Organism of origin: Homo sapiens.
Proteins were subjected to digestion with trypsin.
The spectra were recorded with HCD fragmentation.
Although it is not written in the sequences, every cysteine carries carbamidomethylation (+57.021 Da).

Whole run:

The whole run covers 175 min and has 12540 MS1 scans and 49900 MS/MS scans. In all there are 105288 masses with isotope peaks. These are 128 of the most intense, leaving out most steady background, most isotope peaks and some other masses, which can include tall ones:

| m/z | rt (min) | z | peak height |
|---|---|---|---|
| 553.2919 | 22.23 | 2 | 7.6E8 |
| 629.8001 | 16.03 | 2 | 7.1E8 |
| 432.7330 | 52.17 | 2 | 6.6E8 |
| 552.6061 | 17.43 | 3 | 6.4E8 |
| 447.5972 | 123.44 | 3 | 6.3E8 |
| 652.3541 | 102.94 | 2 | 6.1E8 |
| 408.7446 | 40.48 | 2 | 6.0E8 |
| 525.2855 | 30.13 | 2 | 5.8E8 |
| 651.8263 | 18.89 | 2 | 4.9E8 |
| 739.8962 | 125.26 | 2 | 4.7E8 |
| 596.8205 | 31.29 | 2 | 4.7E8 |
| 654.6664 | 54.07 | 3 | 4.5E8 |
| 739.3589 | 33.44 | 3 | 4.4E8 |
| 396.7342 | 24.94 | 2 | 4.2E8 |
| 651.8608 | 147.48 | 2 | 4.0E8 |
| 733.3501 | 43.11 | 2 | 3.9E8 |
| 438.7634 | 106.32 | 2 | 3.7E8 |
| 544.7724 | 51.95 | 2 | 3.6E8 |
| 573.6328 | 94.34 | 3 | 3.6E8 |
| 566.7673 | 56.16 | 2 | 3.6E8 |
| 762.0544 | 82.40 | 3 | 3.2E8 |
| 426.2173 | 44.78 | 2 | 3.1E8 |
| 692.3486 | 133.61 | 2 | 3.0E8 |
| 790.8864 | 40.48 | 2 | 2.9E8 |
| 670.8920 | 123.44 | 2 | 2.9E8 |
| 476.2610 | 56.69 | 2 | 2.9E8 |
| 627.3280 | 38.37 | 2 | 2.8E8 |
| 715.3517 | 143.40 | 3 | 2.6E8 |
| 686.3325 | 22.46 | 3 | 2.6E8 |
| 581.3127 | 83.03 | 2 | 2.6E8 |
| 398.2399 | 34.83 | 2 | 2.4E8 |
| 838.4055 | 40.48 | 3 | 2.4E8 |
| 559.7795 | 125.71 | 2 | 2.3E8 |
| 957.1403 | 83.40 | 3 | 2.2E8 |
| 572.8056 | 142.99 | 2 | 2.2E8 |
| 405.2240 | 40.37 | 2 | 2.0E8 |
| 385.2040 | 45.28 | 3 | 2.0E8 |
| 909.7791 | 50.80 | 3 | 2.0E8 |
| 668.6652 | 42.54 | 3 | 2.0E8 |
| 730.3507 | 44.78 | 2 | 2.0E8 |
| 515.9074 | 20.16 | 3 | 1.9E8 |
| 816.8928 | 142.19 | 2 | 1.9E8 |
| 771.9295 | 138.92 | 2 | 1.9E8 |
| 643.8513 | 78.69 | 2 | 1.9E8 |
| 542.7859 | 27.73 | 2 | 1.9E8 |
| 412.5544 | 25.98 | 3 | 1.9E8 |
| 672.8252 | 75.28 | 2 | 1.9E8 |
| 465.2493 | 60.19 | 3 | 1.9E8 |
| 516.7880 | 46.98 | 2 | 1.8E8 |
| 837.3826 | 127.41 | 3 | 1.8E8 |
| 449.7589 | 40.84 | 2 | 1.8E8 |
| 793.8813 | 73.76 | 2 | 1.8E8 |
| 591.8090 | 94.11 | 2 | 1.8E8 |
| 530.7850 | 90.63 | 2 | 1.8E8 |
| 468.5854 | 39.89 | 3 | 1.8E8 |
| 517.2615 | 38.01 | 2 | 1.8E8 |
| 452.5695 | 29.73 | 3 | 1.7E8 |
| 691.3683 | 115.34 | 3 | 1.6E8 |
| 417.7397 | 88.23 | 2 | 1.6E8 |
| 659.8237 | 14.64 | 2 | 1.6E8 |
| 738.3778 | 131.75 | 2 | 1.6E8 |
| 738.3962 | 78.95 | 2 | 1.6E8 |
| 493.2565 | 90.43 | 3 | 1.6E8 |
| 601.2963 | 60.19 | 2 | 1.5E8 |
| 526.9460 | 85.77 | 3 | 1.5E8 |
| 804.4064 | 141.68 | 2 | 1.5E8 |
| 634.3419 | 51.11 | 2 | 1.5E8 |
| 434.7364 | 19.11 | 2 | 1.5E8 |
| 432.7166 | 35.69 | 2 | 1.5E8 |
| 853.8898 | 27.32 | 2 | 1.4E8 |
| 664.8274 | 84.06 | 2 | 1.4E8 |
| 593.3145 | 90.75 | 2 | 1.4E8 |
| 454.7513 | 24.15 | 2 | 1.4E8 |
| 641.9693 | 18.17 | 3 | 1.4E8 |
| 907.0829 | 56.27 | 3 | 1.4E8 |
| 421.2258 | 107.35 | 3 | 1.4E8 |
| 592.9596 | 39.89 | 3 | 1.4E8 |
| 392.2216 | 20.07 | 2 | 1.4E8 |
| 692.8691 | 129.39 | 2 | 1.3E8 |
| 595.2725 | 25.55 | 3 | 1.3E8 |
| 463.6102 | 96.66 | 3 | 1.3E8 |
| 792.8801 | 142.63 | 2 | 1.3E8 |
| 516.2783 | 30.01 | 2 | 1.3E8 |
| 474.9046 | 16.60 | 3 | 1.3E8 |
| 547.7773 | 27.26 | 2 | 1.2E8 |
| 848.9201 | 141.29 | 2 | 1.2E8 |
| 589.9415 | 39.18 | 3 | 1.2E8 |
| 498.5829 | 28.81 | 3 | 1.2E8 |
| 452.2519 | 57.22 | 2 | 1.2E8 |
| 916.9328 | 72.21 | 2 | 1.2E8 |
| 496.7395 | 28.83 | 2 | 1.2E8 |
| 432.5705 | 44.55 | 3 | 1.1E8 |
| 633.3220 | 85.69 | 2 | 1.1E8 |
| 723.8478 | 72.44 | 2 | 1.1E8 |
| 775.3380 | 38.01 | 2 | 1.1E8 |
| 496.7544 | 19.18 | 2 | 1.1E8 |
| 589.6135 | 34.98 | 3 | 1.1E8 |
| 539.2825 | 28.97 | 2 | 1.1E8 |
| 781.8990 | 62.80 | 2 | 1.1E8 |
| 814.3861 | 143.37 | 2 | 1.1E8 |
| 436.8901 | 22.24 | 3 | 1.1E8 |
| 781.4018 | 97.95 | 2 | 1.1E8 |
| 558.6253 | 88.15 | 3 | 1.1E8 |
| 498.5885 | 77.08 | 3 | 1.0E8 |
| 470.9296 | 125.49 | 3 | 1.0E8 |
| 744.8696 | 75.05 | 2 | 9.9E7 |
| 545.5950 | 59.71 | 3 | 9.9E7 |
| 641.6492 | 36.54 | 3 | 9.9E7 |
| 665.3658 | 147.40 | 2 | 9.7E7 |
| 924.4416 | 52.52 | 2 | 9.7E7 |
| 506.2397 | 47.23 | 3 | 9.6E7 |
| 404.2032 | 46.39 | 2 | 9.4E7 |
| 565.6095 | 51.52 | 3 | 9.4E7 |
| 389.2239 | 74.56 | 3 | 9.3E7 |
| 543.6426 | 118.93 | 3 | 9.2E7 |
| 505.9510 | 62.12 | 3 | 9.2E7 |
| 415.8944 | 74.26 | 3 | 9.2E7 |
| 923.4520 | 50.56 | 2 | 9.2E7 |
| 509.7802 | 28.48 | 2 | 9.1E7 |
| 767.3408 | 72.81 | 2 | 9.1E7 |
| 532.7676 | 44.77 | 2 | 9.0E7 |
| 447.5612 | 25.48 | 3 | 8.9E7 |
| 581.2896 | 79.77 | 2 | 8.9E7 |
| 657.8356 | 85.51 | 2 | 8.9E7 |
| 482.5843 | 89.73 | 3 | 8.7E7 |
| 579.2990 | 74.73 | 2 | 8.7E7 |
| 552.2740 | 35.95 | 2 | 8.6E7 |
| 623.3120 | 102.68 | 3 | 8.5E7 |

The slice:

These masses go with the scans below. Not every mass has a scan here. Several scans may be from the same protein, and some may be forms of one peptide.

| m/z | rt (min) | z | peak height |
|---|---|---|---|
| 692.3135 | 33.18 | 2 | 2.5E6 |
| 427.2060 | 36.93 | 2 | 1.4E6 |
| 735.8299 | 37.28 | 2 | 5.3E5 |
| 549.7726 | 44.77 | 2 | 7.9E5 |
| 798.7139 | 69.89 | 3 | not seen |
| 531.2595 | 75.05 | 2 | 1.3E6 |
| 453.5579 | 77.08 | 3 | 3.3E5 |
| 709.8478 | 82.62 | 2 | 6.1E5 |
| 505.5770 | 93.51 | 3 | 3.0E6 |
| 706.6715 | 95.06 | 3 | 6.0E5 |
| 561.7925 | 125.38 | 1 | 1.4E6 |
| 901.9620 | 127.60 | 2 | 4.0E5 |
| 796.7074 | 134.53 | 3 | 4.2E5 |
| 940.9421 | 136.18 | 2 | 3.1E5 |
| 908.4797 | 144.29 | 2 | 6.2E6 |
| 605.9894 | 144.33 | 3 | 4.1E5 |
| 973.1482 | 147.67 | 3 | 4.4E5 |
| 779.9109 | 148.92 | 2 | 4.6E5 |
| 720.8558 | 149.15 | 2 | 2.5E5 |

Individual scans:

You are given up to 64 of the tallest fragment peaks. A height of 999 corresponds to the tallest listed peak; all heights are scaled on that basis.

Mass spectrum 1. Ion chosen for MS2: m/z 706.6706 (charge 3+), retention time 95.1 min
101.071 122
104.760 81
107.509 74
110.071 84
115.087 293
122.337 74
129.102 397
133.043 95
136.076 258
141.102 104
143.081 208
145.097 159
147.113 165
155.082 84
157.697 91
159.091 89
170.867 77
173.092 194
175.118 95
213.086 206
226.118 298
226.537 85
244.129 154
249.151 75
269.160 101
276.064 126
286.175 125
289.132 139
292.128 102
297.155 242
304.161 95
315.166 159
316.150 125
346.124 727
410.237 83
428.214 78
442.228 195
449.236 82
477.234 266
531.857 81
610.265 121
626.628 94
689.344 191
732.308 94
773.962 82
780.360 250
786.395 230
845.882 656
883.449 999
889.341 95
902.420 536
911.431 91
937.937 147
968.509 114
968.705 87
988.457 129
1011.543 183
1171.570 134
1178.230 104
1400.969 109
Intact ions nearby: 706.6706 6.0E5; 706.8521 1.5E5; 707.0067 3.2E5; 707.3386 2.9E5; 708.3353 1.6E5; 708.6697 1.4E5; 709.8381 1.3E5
Match: AATAIMCDLCKPPPQESTK
Certainty: firm, 99%
Assignments:
mz,ion
147.113,y1
689.344,y6
786.395,y7
883.449,y8
442.228,y8²⁺
1011.543,y9
1171.570,y10
780.360,y13²⁺
845.882,y14²⁺
902.420,y15²⁺
937.937,y16²⁺
988.457,y17²⁺
143.081,b2
244.129,b3
315.166,b4
129.102,y1-H2O
226.118,b3-H2O
297.155,b4-H2O
410.237,b5-H2O
115.087,a2
145.097,AT-CO internal
155.082,AT-H2O internal
173.092,AT internal
276.064,CD internal
286.175,TAI internal
289.132,CK internal
101.071,immonium Q
133.043,immonium C(cam)

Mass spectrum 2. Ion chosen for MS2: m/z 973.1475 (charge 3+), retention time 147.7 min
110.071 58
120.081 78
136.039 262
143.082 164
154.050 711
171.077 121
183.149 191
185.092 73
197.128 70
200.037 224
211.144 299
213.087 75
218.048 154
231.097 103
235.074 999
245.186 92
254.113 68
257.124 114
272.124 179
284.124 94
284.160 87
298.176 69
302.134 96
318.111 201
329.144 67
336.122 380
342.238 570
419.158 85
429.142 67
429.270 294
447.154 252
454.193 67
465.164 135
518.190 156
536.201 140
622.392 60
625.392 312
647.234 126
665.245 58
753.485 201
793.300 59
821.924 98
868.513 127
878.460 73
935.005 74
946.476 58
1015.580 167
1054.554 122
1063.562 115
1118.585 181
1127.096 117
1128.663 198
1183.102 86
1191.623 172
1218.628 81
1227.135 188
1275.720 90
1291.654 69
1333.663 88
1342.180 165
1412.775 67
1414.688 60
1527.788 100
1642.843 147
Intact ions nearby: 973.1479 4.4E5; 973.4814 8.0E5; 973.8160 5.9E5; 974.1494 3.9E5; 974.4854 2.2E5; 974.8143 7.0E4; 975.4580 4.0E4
Match: none found

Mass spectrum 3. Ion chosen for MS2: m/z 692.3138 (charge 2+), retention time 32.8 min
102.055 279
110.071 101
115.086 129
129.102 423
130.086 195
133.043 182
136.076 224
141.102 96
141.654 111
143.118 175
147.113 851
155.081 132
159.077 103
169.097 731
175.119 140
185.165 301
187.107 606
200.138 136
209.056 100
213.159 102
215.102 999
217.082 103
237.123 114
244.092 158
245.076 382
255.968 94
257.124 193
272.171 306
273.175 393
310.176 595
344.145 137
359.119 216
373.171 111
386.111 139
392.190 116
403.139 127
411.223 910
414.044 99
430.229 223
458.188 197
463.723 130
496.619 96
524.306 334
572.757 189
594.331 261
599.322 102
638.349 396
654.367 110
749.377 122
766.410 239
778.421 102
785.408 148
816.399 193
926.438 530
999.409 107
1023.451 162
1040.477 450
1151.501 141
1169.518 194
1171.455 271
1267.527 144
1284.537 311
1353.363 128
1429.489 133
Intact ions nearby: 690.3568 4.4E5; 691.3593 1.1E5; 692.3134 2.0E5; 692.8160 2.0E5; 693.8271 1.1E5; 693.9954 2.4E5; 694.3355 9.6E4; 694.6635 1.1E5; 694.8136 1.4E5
Match: VDENCQNITYK
Certainty: firm, 99%
Assignments:
mz,ion
147.113,y1
310.176,y2
411.223,y3
524.306,y4
638.349,y5
766.410,y6
926.438,y7
463.723,y7²⁺
1040.477,y8
1169.518,y9
215.102,b2
344.145,b3
458.188,b4
129.102,y1-H2O
130.086,y1-NH3
749.377,y6-NH3
1023.451,y8-NH3
1267.527,y10-NH3
187.107,a2
217.082,DE-CO internal
244.092,EN internal
245.076,DE internal
359.119,DEN internal
403.139,NCQ internal
102.055,immonium E
133.043,immonium C(cam)
136.076,immonium Y

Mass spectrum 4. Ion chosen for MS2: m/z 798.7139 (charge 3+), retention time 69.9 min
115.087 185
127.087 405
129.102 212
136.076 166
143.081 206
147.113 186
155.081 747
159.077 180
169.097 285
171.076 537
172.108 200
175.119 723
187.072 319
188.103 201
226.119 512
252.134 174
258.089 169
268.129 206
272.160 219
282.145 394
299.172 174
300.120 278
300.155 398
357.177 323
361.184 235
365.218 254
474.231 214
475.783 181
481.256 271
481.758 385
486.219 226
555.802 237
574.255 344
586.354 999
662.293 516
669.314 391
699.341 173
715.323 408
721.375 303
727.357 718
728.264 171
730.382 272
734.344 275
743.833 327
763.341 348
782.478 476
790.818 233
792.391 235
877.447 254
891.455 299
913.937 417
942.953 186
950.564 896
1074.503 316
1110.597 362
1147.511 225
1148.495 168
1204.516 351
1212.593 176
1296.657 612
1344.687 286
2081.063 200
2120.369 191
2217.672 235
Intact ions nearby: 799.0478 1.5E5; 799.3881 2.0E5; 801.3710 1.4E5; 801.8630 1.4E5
Match: unassigned

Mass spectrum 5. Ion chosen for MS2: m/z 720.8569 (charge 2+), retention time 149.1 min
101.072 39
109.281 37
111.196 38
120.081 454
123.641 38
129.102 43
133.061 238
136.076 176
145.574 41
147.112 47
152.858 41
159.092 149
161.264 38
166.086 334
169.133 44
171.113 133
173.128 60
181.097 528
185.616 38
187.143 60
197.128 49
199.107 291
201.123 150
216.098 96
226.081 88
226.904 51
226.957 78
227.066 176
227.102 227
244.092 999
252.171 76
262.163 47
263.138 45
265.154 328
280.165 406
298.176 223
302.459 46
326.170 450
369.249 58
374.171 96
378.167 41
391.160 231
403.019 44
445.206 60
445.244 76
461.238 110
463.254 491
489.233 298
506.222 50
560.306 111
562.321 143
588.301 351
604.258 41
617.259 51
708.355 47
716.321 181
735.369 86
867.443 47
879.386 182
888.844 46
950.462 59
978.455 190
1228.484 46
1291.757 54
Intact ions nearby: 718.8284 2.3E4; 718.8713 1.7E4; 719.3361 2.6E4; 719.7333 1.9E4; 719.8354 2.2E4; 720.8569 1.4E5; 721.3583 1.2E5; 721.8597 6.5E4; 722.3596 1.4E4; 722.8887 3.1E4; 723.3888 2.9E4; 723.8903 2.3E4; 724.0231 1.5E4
Match: no peptide assigned

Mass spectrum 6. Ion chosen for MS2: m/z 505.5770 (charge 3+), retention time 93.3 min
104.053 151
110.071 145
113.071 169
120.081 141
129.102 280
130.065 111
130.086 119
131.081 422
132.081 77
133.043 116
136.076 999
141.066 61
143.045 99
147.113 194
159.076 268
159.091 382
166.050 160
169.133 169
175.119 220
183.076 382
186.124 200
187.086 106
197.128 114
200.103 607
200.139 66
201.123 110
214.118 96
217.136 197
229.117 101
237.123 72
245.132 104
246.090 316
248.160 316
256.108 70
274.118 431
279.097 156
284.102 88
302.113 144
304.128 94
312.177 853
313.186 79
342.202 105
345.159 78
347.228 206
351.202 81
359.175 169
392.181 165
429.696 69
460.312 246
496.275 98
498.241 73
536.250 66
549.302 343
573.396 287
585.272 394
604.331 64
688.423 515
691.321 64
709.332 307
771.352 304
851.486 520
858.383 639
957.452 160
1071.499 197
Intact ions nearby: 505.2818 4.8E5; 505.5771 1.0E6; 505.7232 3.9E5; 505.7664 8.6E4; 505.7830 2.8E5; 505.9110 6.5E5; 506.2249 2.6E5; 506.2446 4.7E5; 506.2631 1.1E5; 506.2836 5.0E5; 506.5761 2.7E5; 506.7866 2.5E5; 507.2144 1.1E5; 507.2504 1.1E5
Match: AQIMNVSWSADHR
Certainty: firm, 99%
Assignments:
mz,ion
175.119,y1
312.177,y2
498.241,y4
585.272,y5
771.352,y6
858.383,y7
429.696,y7²⁺
957.452,y8
1071.499,y9
536.250,y9²⁺
200.103,b2
313.186,b3
183.076,b2-NH3
345.159,MNV internal
359.175,IMN internal
104.053,immonium M
110.071,immonium H
159.091,immonium W
Likely interfering peptide: GTYDILVTK, charge 2, m/z 505.28; its peaks: y1 147.113, b2 159.076, y2 248.160, y3 347.228, y4 460.312, y5 573.396, y6 688.423, y7 851.486

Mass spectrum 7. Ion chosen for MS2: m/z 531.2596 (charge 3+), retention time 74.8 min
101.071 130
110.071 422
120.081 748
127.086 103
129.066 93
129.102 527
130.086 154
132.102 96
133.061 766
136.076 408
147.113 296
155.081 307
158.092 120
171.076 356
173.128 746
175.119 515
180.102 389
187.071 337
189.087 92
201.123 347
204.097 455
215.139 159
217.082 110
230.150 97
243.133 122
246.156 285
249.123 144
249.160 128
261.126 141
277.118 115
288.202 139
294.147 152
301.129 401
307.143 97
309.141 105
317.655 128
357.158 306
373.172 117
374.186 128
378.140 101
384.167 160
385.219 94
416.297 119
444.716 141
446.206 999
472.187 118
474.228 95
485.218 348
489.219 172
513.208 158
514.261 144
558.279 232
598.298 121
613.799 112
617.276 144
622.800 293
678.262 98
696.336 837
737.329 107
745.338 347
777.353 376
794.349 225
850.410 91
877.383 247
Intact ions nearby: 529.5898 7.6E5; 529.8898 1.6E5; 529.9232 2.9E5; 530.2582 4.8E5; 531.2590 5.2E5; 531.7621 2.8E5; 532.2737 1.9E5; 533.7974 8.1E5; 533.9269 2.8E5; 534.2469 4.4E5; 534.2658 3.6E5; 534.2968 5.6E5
Match: unassigned

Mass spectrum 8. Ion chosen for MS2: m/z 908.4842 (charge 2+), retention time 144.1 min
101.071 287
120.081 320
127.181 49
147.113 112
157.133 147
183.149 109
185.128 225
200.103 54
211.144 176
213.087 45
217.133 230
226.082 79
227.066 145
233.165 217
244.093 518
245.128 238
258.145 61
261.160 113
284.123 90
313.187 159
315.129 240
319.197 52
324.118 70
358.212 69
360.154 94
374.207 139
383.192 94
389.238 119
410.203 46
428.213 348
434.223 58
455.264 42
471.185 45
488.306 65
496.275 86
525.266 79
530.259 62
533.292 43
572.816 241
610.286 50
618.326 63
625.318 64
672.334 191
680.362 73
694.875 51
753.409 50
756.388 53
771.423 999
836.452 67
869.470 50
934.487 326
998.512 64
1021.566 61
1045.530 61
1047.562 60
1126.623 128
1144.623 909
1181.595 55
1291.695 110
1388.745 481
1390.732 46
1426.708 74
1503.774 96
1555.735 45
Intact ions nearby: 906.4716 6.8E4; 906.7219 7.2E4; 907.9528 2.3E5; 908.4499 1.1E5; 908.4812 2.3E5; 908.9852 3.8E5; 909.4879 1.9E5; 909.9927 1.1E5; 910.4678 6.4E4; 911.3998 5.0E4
Match: LAQDPFPLYPGEVLEK
Certainty: firm, 99%
Assignments:
mz,ion
147.113,y1
389.238,y3
488.306,y4
771.423,y7
934.487,y8
1047.562,y9
1144.623,y10
572.816,y10²⁺
1291.695,y11
1388.745,y12
694.875,y12²⁺
1503.774,y13
185.128,b2
313.187,b3
428.213,b4
525.266,b5
672.334,b6
1045.530,b9
258.145,y2-H2O
753.409,y7-H2O
1126.623,y10-H2O
410.203,b4-H2O
1181.595,b11-H2O
157.133,a2
183.149,PL-CO internal
200.103,AQ internal
211.144,PL internal
213.087,DP internal
217.133,PF-CO internal
244.093,QD internal
245.128,PF internal
284.123,PGE internal
315.129,AQD internal
358.212,FPL internal
360.154,DPF internal
374.207,PLY internal
383.192,PGEV internal
455.264,PFPL internal
496.275,PGEVL internal
618.326,PFPLY internal
625.318,PGEVLE internal
101.071,immonium Q
120.081,immonium F

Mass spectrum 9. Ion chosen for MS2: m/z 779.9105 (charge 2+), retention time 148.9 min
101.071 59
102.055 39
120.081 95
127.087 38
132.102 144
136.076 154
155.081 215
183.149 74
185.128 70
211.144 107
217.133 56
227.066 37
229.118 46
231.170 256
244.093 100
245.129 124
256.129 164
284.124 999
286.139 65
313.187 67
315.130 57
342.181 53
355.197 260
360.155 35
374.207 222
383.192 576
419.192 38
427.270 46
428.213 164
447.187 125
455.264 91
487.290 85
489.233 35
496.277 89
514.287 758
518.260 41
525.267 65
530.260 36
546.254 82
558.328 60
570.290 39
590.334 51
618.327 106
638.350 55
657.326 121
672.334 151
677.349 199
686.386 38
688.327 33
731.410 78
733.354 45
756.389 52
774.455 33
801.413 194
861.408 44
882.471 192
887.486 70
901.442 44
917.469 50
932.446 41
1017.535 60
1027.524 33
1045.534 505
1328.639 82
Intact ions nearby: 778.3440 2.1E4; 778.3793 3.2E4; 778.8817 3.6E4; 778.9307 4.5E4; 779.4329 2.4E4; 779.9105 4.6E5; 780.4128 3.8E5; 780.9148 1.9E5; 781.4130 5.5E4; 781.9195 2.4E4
Against scan 8, this peptide measures about 257.15 Da lighter. The peaks in common include scan 8's b2, b3, b4, b5, b6 and b9. Moved by the same mass: that scan's y7 to 514.287 (y5 here), y8 to 677.349 (y6 here), y10 to 887.486 (y8 here).
Match: LAQDPFPLYPGEVL
Certainty: firm, 99%
Assignments:
mz,ion
132.102,y1
231.170,y2
514.287,y5
677.349,y6
887.486,y8
185.128,b2
313.187,b3
428.213,b4
525.267,b5
672.334,b6
882.471,b8
1045.534,b9
1328.639,b12
496.277,y5-H2O
1027.524,b9-H2O
1017.535,a9
284.124,PGE internal
286.139,GEV internal
315.130,AQD internal
342.181,PFP internal
360.155,DPF internal
374.207,PLY internal
383.192,PGEV internal
447.187,YPGE internal
455.264,PFPL internal
618.327,PFPLY internal
657.326,PLYPGE internal
101.071,immonium Q
102.055,immonium E
120.081,immonium F
136.076,immonium Y

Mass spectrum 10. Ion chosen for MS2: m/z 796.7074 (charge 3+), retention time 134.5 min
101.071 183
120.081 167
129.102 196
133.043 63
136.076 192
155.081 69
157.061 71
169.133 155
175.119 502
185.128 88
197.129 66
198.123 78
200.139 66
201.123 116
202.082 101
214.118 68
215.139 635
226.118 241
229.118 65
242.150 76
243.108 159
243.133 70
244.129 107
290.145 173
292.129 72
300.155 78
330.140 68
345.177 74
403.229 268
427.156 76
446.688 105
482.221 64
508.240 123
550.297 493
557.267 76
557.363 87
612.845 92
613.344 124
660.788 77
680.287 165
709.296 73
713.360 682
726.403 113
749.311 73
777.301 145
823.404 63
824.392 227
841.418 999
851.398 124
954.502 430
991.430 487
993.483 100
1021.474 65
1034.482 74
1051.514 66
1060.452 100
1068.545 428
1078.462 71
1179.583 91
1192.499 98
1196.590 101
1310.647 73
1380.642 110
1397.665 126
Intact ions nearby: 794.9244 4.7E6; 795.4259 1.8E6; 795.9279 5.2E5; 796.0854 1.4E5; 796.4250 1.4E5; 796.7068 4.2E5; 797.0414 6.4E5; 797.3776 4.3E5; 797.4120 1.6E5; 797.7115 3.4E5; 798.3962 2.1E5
Match: KDTYGDDPVSNQNIQYFLDR
Certainty: firm, 99%
Assignments:
mz,ion
175.119,y1
290.145,y2
403.229,y3
550.297,y4
713.360,y5
841.418,y6
954.502,y7
1068.545,y8
1310.647,y10
1397.665,y11
244.129,b2
345.177,b3
508.240,b4
680.287,b6
446.688,b8²⁺
991.430,b9
1078.462,b10
1192.499,b11
660.788,b12²⁺
823.404,y6-H2O
824.392,y6-NH3
1051.514,y8-NH3
1179.583,y9-NH3
1380.642,y11-NH3
226.118,b2-H2O
777.301,b7-H2O
1060.452,b10-H2O
709.296,b13-NH3²⁺
169.133,PV-CO internal
197.129,PV internal
201.123,LD-CO internal
202.082,SN internal
229.118,LD internal
242.150,IQ internal
243.108,NQ internal
292.129,QY internal
330.140,SNQ internal
101.071,immonium Q
120.081,immonium F
136.076,immonium Y

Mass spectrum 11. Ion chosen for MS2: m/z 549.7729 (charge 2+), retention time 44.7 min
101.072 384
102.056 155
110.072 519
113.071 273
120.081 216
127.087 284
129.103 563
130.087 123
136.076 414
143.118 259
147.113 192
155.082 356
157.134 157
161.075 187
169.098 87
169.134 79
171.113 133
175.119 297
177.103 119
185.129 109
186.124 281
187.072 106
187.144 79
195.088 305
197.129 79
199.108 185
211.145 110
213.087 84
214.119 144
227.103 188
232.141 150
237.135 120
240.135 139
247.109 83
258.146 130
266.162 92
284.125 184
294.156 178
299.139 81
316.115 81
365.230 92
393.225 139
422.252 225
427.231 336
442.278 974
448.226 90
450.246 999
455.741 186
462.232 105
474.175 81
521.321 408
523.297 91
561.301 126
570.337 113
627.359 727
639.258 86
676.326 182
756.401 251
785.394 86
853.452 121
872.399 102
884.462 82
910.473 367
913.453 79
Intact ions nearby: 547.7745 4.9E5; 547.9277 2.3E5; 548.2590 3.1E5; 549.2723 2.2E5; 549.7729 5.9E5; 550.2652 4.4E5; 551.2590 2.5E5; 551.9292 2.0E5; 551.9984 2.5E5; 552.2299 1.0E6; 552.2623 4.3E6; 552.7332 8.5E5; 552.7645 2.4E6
Match: GMGPEGQPLGR
Certainty: firm, 99%
Assignments:
mz,ion
175.119,y1
232.141,y2
442.278,y4
570.337,y5
627.359,y6
756.401,y7
853.452,y8
427.231,y8²⁺
910.473,y9
455.741,y9²⁺
639.258,b7-H2O
161.075,a2
284.125,GPE internal
101.072,immonium Q
102.056,immonium E

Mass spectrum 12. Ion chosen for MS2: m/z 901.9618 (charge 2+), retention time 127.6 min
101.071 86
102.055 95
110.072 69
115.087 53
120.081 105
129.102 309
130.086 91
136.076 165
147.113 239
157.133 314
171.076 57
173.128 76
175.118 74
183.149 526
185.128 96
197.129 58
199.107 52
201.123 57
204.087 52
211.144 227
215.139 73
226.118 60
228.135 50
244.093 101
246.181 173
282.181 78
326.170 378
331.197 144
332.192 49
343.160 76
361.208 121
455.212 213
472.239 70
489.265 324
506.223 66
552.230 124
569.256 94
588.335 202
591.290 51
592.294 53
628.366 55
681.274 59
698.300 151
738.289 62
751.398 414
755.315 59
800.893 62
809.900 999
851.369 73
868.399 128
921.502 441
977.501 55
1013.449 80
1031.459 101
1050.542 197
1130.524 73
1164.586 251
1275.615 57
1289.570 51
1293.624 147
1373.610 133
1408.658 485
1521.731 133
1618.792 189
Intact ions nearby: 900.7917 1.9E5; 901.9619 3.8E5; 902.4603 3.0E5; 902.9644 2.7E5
Match: AIPLDENEGIYVQDVK
Certainty: firm, 99%
Assignments:
mz,ion
147.113,y1
246.181,y2
361.208,y3
489.265,y4
588.335,y5
751.398,y6
921.502,y8
1050.542,y9
1164.586,y10
1293.624,y11
1408.658,y12
1521.731,y13
1618.792,y14
809.900,y14²⁺
185.128,b2
282.181,b3
129.102,y1-H2O
130.086,y1-NH3
472.239,y4-NH3
1275.615,y11-H2O
800.893,y14-H2O²⁺
157.133,a2
183.149,IP-CO internal
211.144,IP internal
228.135,VQ internal
244.093,EN internal
326.170,PLD internal
343.160,VQD internal
455.212,PLDE internal
506.223,YVQD internal
569.256,PLDEN internal
698.300,PLDENE internal
101.071,immonium Q
102.055,immonium E
136.076,immonium Y

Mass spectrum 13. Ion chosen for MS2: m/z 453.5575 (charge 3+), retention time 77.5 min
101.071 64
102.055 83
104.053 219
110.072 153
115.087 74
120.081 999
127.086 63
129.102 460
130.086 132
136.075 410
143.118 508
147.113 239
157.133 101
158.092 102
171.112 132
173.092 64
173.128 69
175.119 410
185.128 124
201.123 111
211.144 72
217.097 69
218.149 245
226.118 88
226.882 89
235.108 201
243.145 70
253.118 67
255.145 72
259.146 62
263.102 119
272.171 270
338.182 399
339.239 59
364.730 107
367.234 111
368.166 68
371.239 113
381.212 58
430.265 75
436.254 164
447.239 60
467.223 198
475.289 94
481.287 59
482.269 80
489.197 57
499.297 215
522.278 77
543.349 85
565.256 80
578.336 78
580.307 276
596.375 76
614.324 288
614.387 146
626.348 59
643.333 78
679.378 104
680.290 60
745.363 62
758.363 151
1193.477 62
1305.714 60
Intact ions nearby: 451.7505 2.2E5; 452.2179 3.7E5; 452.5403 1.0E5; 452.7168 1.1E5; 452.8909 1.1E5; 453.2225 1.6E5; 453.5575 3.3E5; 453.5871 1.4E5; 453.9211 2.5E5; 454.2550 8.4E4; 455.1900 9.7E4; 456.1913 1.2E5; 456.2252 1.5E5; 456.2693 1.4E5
Match: DKADSYVLEYR
Certainty: good, 90%
Assignments:
mz,ion
175.119,y1
338.182,y2
467.223,y3
580.307,y4
679.378,y5
680.290,b6
158.092,y1-NH3
226.118,b2-H2O
102.055,immonium E
136.075,immonium Y

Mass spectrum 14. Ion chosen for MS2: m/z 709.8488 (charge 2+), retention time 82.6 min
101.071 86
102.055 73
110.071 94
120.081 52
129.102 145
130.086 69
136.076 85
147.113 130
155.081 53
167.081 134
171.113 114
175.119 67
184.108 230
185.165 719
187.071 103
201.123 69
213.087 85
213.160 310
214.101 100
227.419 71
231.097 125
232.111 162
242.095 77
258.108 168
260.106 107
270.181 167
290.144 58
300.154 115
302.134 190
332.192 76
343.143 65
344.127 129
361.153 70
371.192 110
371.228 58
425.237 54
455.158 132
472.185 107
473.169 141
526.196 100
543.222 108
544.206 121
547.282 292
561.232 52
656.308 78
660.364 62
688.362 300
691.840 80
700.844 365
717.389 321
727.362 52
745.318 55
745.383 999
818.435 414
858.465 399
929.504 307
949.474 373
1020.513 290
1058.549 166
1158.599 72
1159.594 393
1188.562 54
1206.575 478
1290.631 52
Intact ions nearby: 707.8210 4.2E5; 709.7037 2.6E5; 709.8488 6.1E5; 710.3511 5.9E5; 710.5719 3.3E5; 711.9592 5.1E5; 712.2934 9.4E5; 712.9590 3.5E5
Match: QMTEAIGPSTIRD
Certainty: firm, 99%
Assignments:
mz,ion
290.144,y2
688.362,y6
745.383,y7
858.465,y8
929.504,y9
1058.549,y10
1159.594,y11
1290.631,y12
260.106,b2
361.153,b3
561.232,b5
242.095,b2-H2O
343.143,b3-H2O
344.127,b3-NH3
472.185,b4-H2O
473.169,b4-NH3
543.222,b5-H2O
544.206,b5-NH3
656.308,b6-H2O
101.071,a1
232.111,a2
700.844,parent-H2O²⁺
155.081,GP internal
171.113,IG internal
213.087,TE-H2O internal
231.097,TE internal
302.134,TEA internal
371.192,EAIG internal
102.055,immonium E

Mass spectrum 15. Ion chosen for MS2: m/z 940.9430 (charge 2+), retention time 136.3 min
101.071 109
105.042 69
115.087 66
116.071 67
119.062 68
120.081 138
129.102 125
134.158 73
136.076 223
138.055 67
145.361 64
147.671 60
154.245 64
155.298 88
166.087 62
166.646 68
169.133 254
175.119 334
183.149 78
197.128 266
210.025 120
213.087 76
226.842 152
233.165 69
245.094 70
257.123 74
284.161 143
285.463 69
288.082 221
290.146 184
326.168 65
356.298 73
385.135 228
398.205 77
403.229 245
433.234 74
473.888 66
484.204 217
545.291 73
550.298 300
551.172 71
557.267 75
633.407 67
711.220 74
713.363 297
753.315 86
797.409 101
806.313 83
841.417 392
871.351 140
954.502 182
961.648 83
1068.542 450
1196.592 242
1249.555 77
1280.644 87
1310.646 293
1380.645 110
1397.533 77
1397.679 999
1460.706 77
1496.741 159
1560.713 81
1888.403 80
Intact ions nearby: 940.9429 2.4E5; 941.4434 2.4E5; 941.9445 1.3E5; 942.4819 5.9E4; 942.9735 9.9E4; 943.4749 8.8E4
Relative to scan 10, the neutral mass is about 507.23 Da lighter. The peaks in common include that scan's y3, y4, y5, y6, y7, y8, y10 and y11. Moved by the same mass: scan 10's b9 to 484.204 (b5 here).
Match: GDDPVSNQNIQYFLDR
Certainty: firm, 99%
Assignments:
mz,ion
175.119,y1
290.146,y2
403.229,y3
550.298,y4
713.363,y5
841.417,y6
954.502,y7
1068.542,y8
1310.646,y10
1397.679,y11
1496.741,y12
797.409,y13²⁺
288.082,b3
385.135,b4
484.204,b5
1380.645,y11-NH3
169.133,PV-CO internal
197.128,PV internal
213.087,DP internal
284.161,PVS internal
398.205,PVSN internal
101.071,immonium Q
120.081,immonium F
136.076,immonium Y

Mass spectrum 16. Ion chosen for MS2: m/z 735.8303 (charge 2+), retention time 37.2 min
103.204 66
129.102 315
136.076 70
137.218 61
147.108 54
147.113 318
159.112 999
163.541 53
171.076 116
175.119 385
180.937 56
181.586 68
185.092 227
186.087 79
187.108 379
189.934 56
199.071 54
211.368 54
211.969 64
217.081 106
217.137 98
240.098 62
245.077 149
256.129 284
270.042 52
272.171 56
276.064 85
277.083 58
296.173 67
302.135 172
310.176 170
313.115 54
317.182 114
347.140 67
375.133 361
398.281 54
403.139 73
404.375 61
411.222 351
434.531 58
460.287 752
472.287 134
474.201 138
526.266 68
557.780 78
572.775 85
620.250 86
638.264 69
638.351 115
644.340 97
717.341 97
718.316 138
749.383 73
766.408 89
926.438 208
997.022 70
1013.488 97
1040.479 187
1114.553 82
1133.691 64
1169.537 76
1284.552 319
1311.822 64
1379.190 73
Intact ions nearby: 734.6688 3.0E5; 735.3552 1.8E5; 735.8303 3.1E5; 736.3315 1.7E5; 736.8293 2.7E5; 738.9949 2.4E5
Against scan 3, this peptide measures about 87.03 Da heavier. Recurring here: that scan's y1, y2, y3, y5, y6, y7 and y8. Moved by the same mass: scan 3's b2 to 302.135 (b3 here).
Match: SVDENCQNITYK
Certainty: firm, 99%
Assignments:
mz,ion
147.113,y1
310.176,y2
411.222,y3
638.351,y5
766.408,y6
926.438,y7
1040.479,y8
1284.552,y10
187.108,b2
302.135,b3
129.102,y1-H2O
749.383,y6-NH3
159.112,a2
403.139,NCQ internal
136.076,immonium Y

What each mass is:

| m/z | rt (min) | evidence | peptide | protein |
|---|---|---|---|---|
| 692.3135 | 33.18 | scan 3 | VDENCQNITYK | DBT |
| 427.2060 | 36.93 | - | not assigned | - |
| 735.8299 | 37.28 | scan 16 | SVDENCQNITYK | DBT |
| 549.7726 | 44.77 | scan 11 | GMGPEGQPLGR | MVP |
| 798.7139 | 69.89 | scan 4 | not assigned | - |
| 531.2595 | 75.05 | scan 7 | not assigned | - |
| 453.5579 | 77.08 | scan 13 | DKADSYVLEYR | TRIM36 |
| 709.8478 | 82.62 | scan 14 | QMTEAIGPSTIRD | MVP |
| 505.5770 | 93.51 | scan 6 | AQIMNVSWSADHR | DBT |
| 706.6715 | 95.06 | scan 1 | AATAIMCDLCKPPPQESTK | TRIM36 |
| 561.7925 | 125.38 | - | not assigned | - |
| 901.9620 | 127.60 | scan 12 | AIPLDENEGIYVQDVK | MVP |
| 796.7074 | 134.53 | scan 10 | KDTYGDDPVSNQNIQYFLDR | PDK2 |
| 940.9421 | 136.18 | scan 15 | GDDPVSNQNIQYFLDR | PDK2 |
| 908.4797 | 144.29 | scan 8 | LAQDPFPLYPGEVLEK | MVP |
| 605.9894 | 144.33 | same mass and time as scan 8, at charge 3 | LAQDPFPLYPGEVLEK | MVP |
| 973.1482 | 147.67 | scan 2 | not assigned | - |
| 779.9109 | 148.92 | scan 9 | LAQDPFPLYPGEVL | MVP |
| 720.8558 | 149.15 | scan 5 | not assigned | - |

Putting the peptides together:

- Scans 1 and 13: 2 peptides of E3 ubiquitin-protein ligase TRIM36 (TRIM36, Q9NQ86). These scans cover residues 151-169 and 443-453 of its 728 residues.
- Scans 3, 6 and 16: 3 peptides of Lipoamide acyltransferase component of branched-chain alpha-keto acid dehydrogenase complex, mitochondrial (DBT, P11182). These scans cover residues 328-339 and 441-453 of its 482 residues.
- Scans 8, 9, 11, 12 and 14: 5 peptides of Major vault protein (MVP, Q14764). These scans cover residues 92-107, 379-394, 797-809 and 850-860 of its 893 residues.
- Scans 10 and 15: 2 peptides of [Pyruvate dehydrogenase (acetyl-transferring)] kinase isozyme 2, mitochondrial (PDK2, Q15119). These scans cover residues 138-157 of its 407 residues.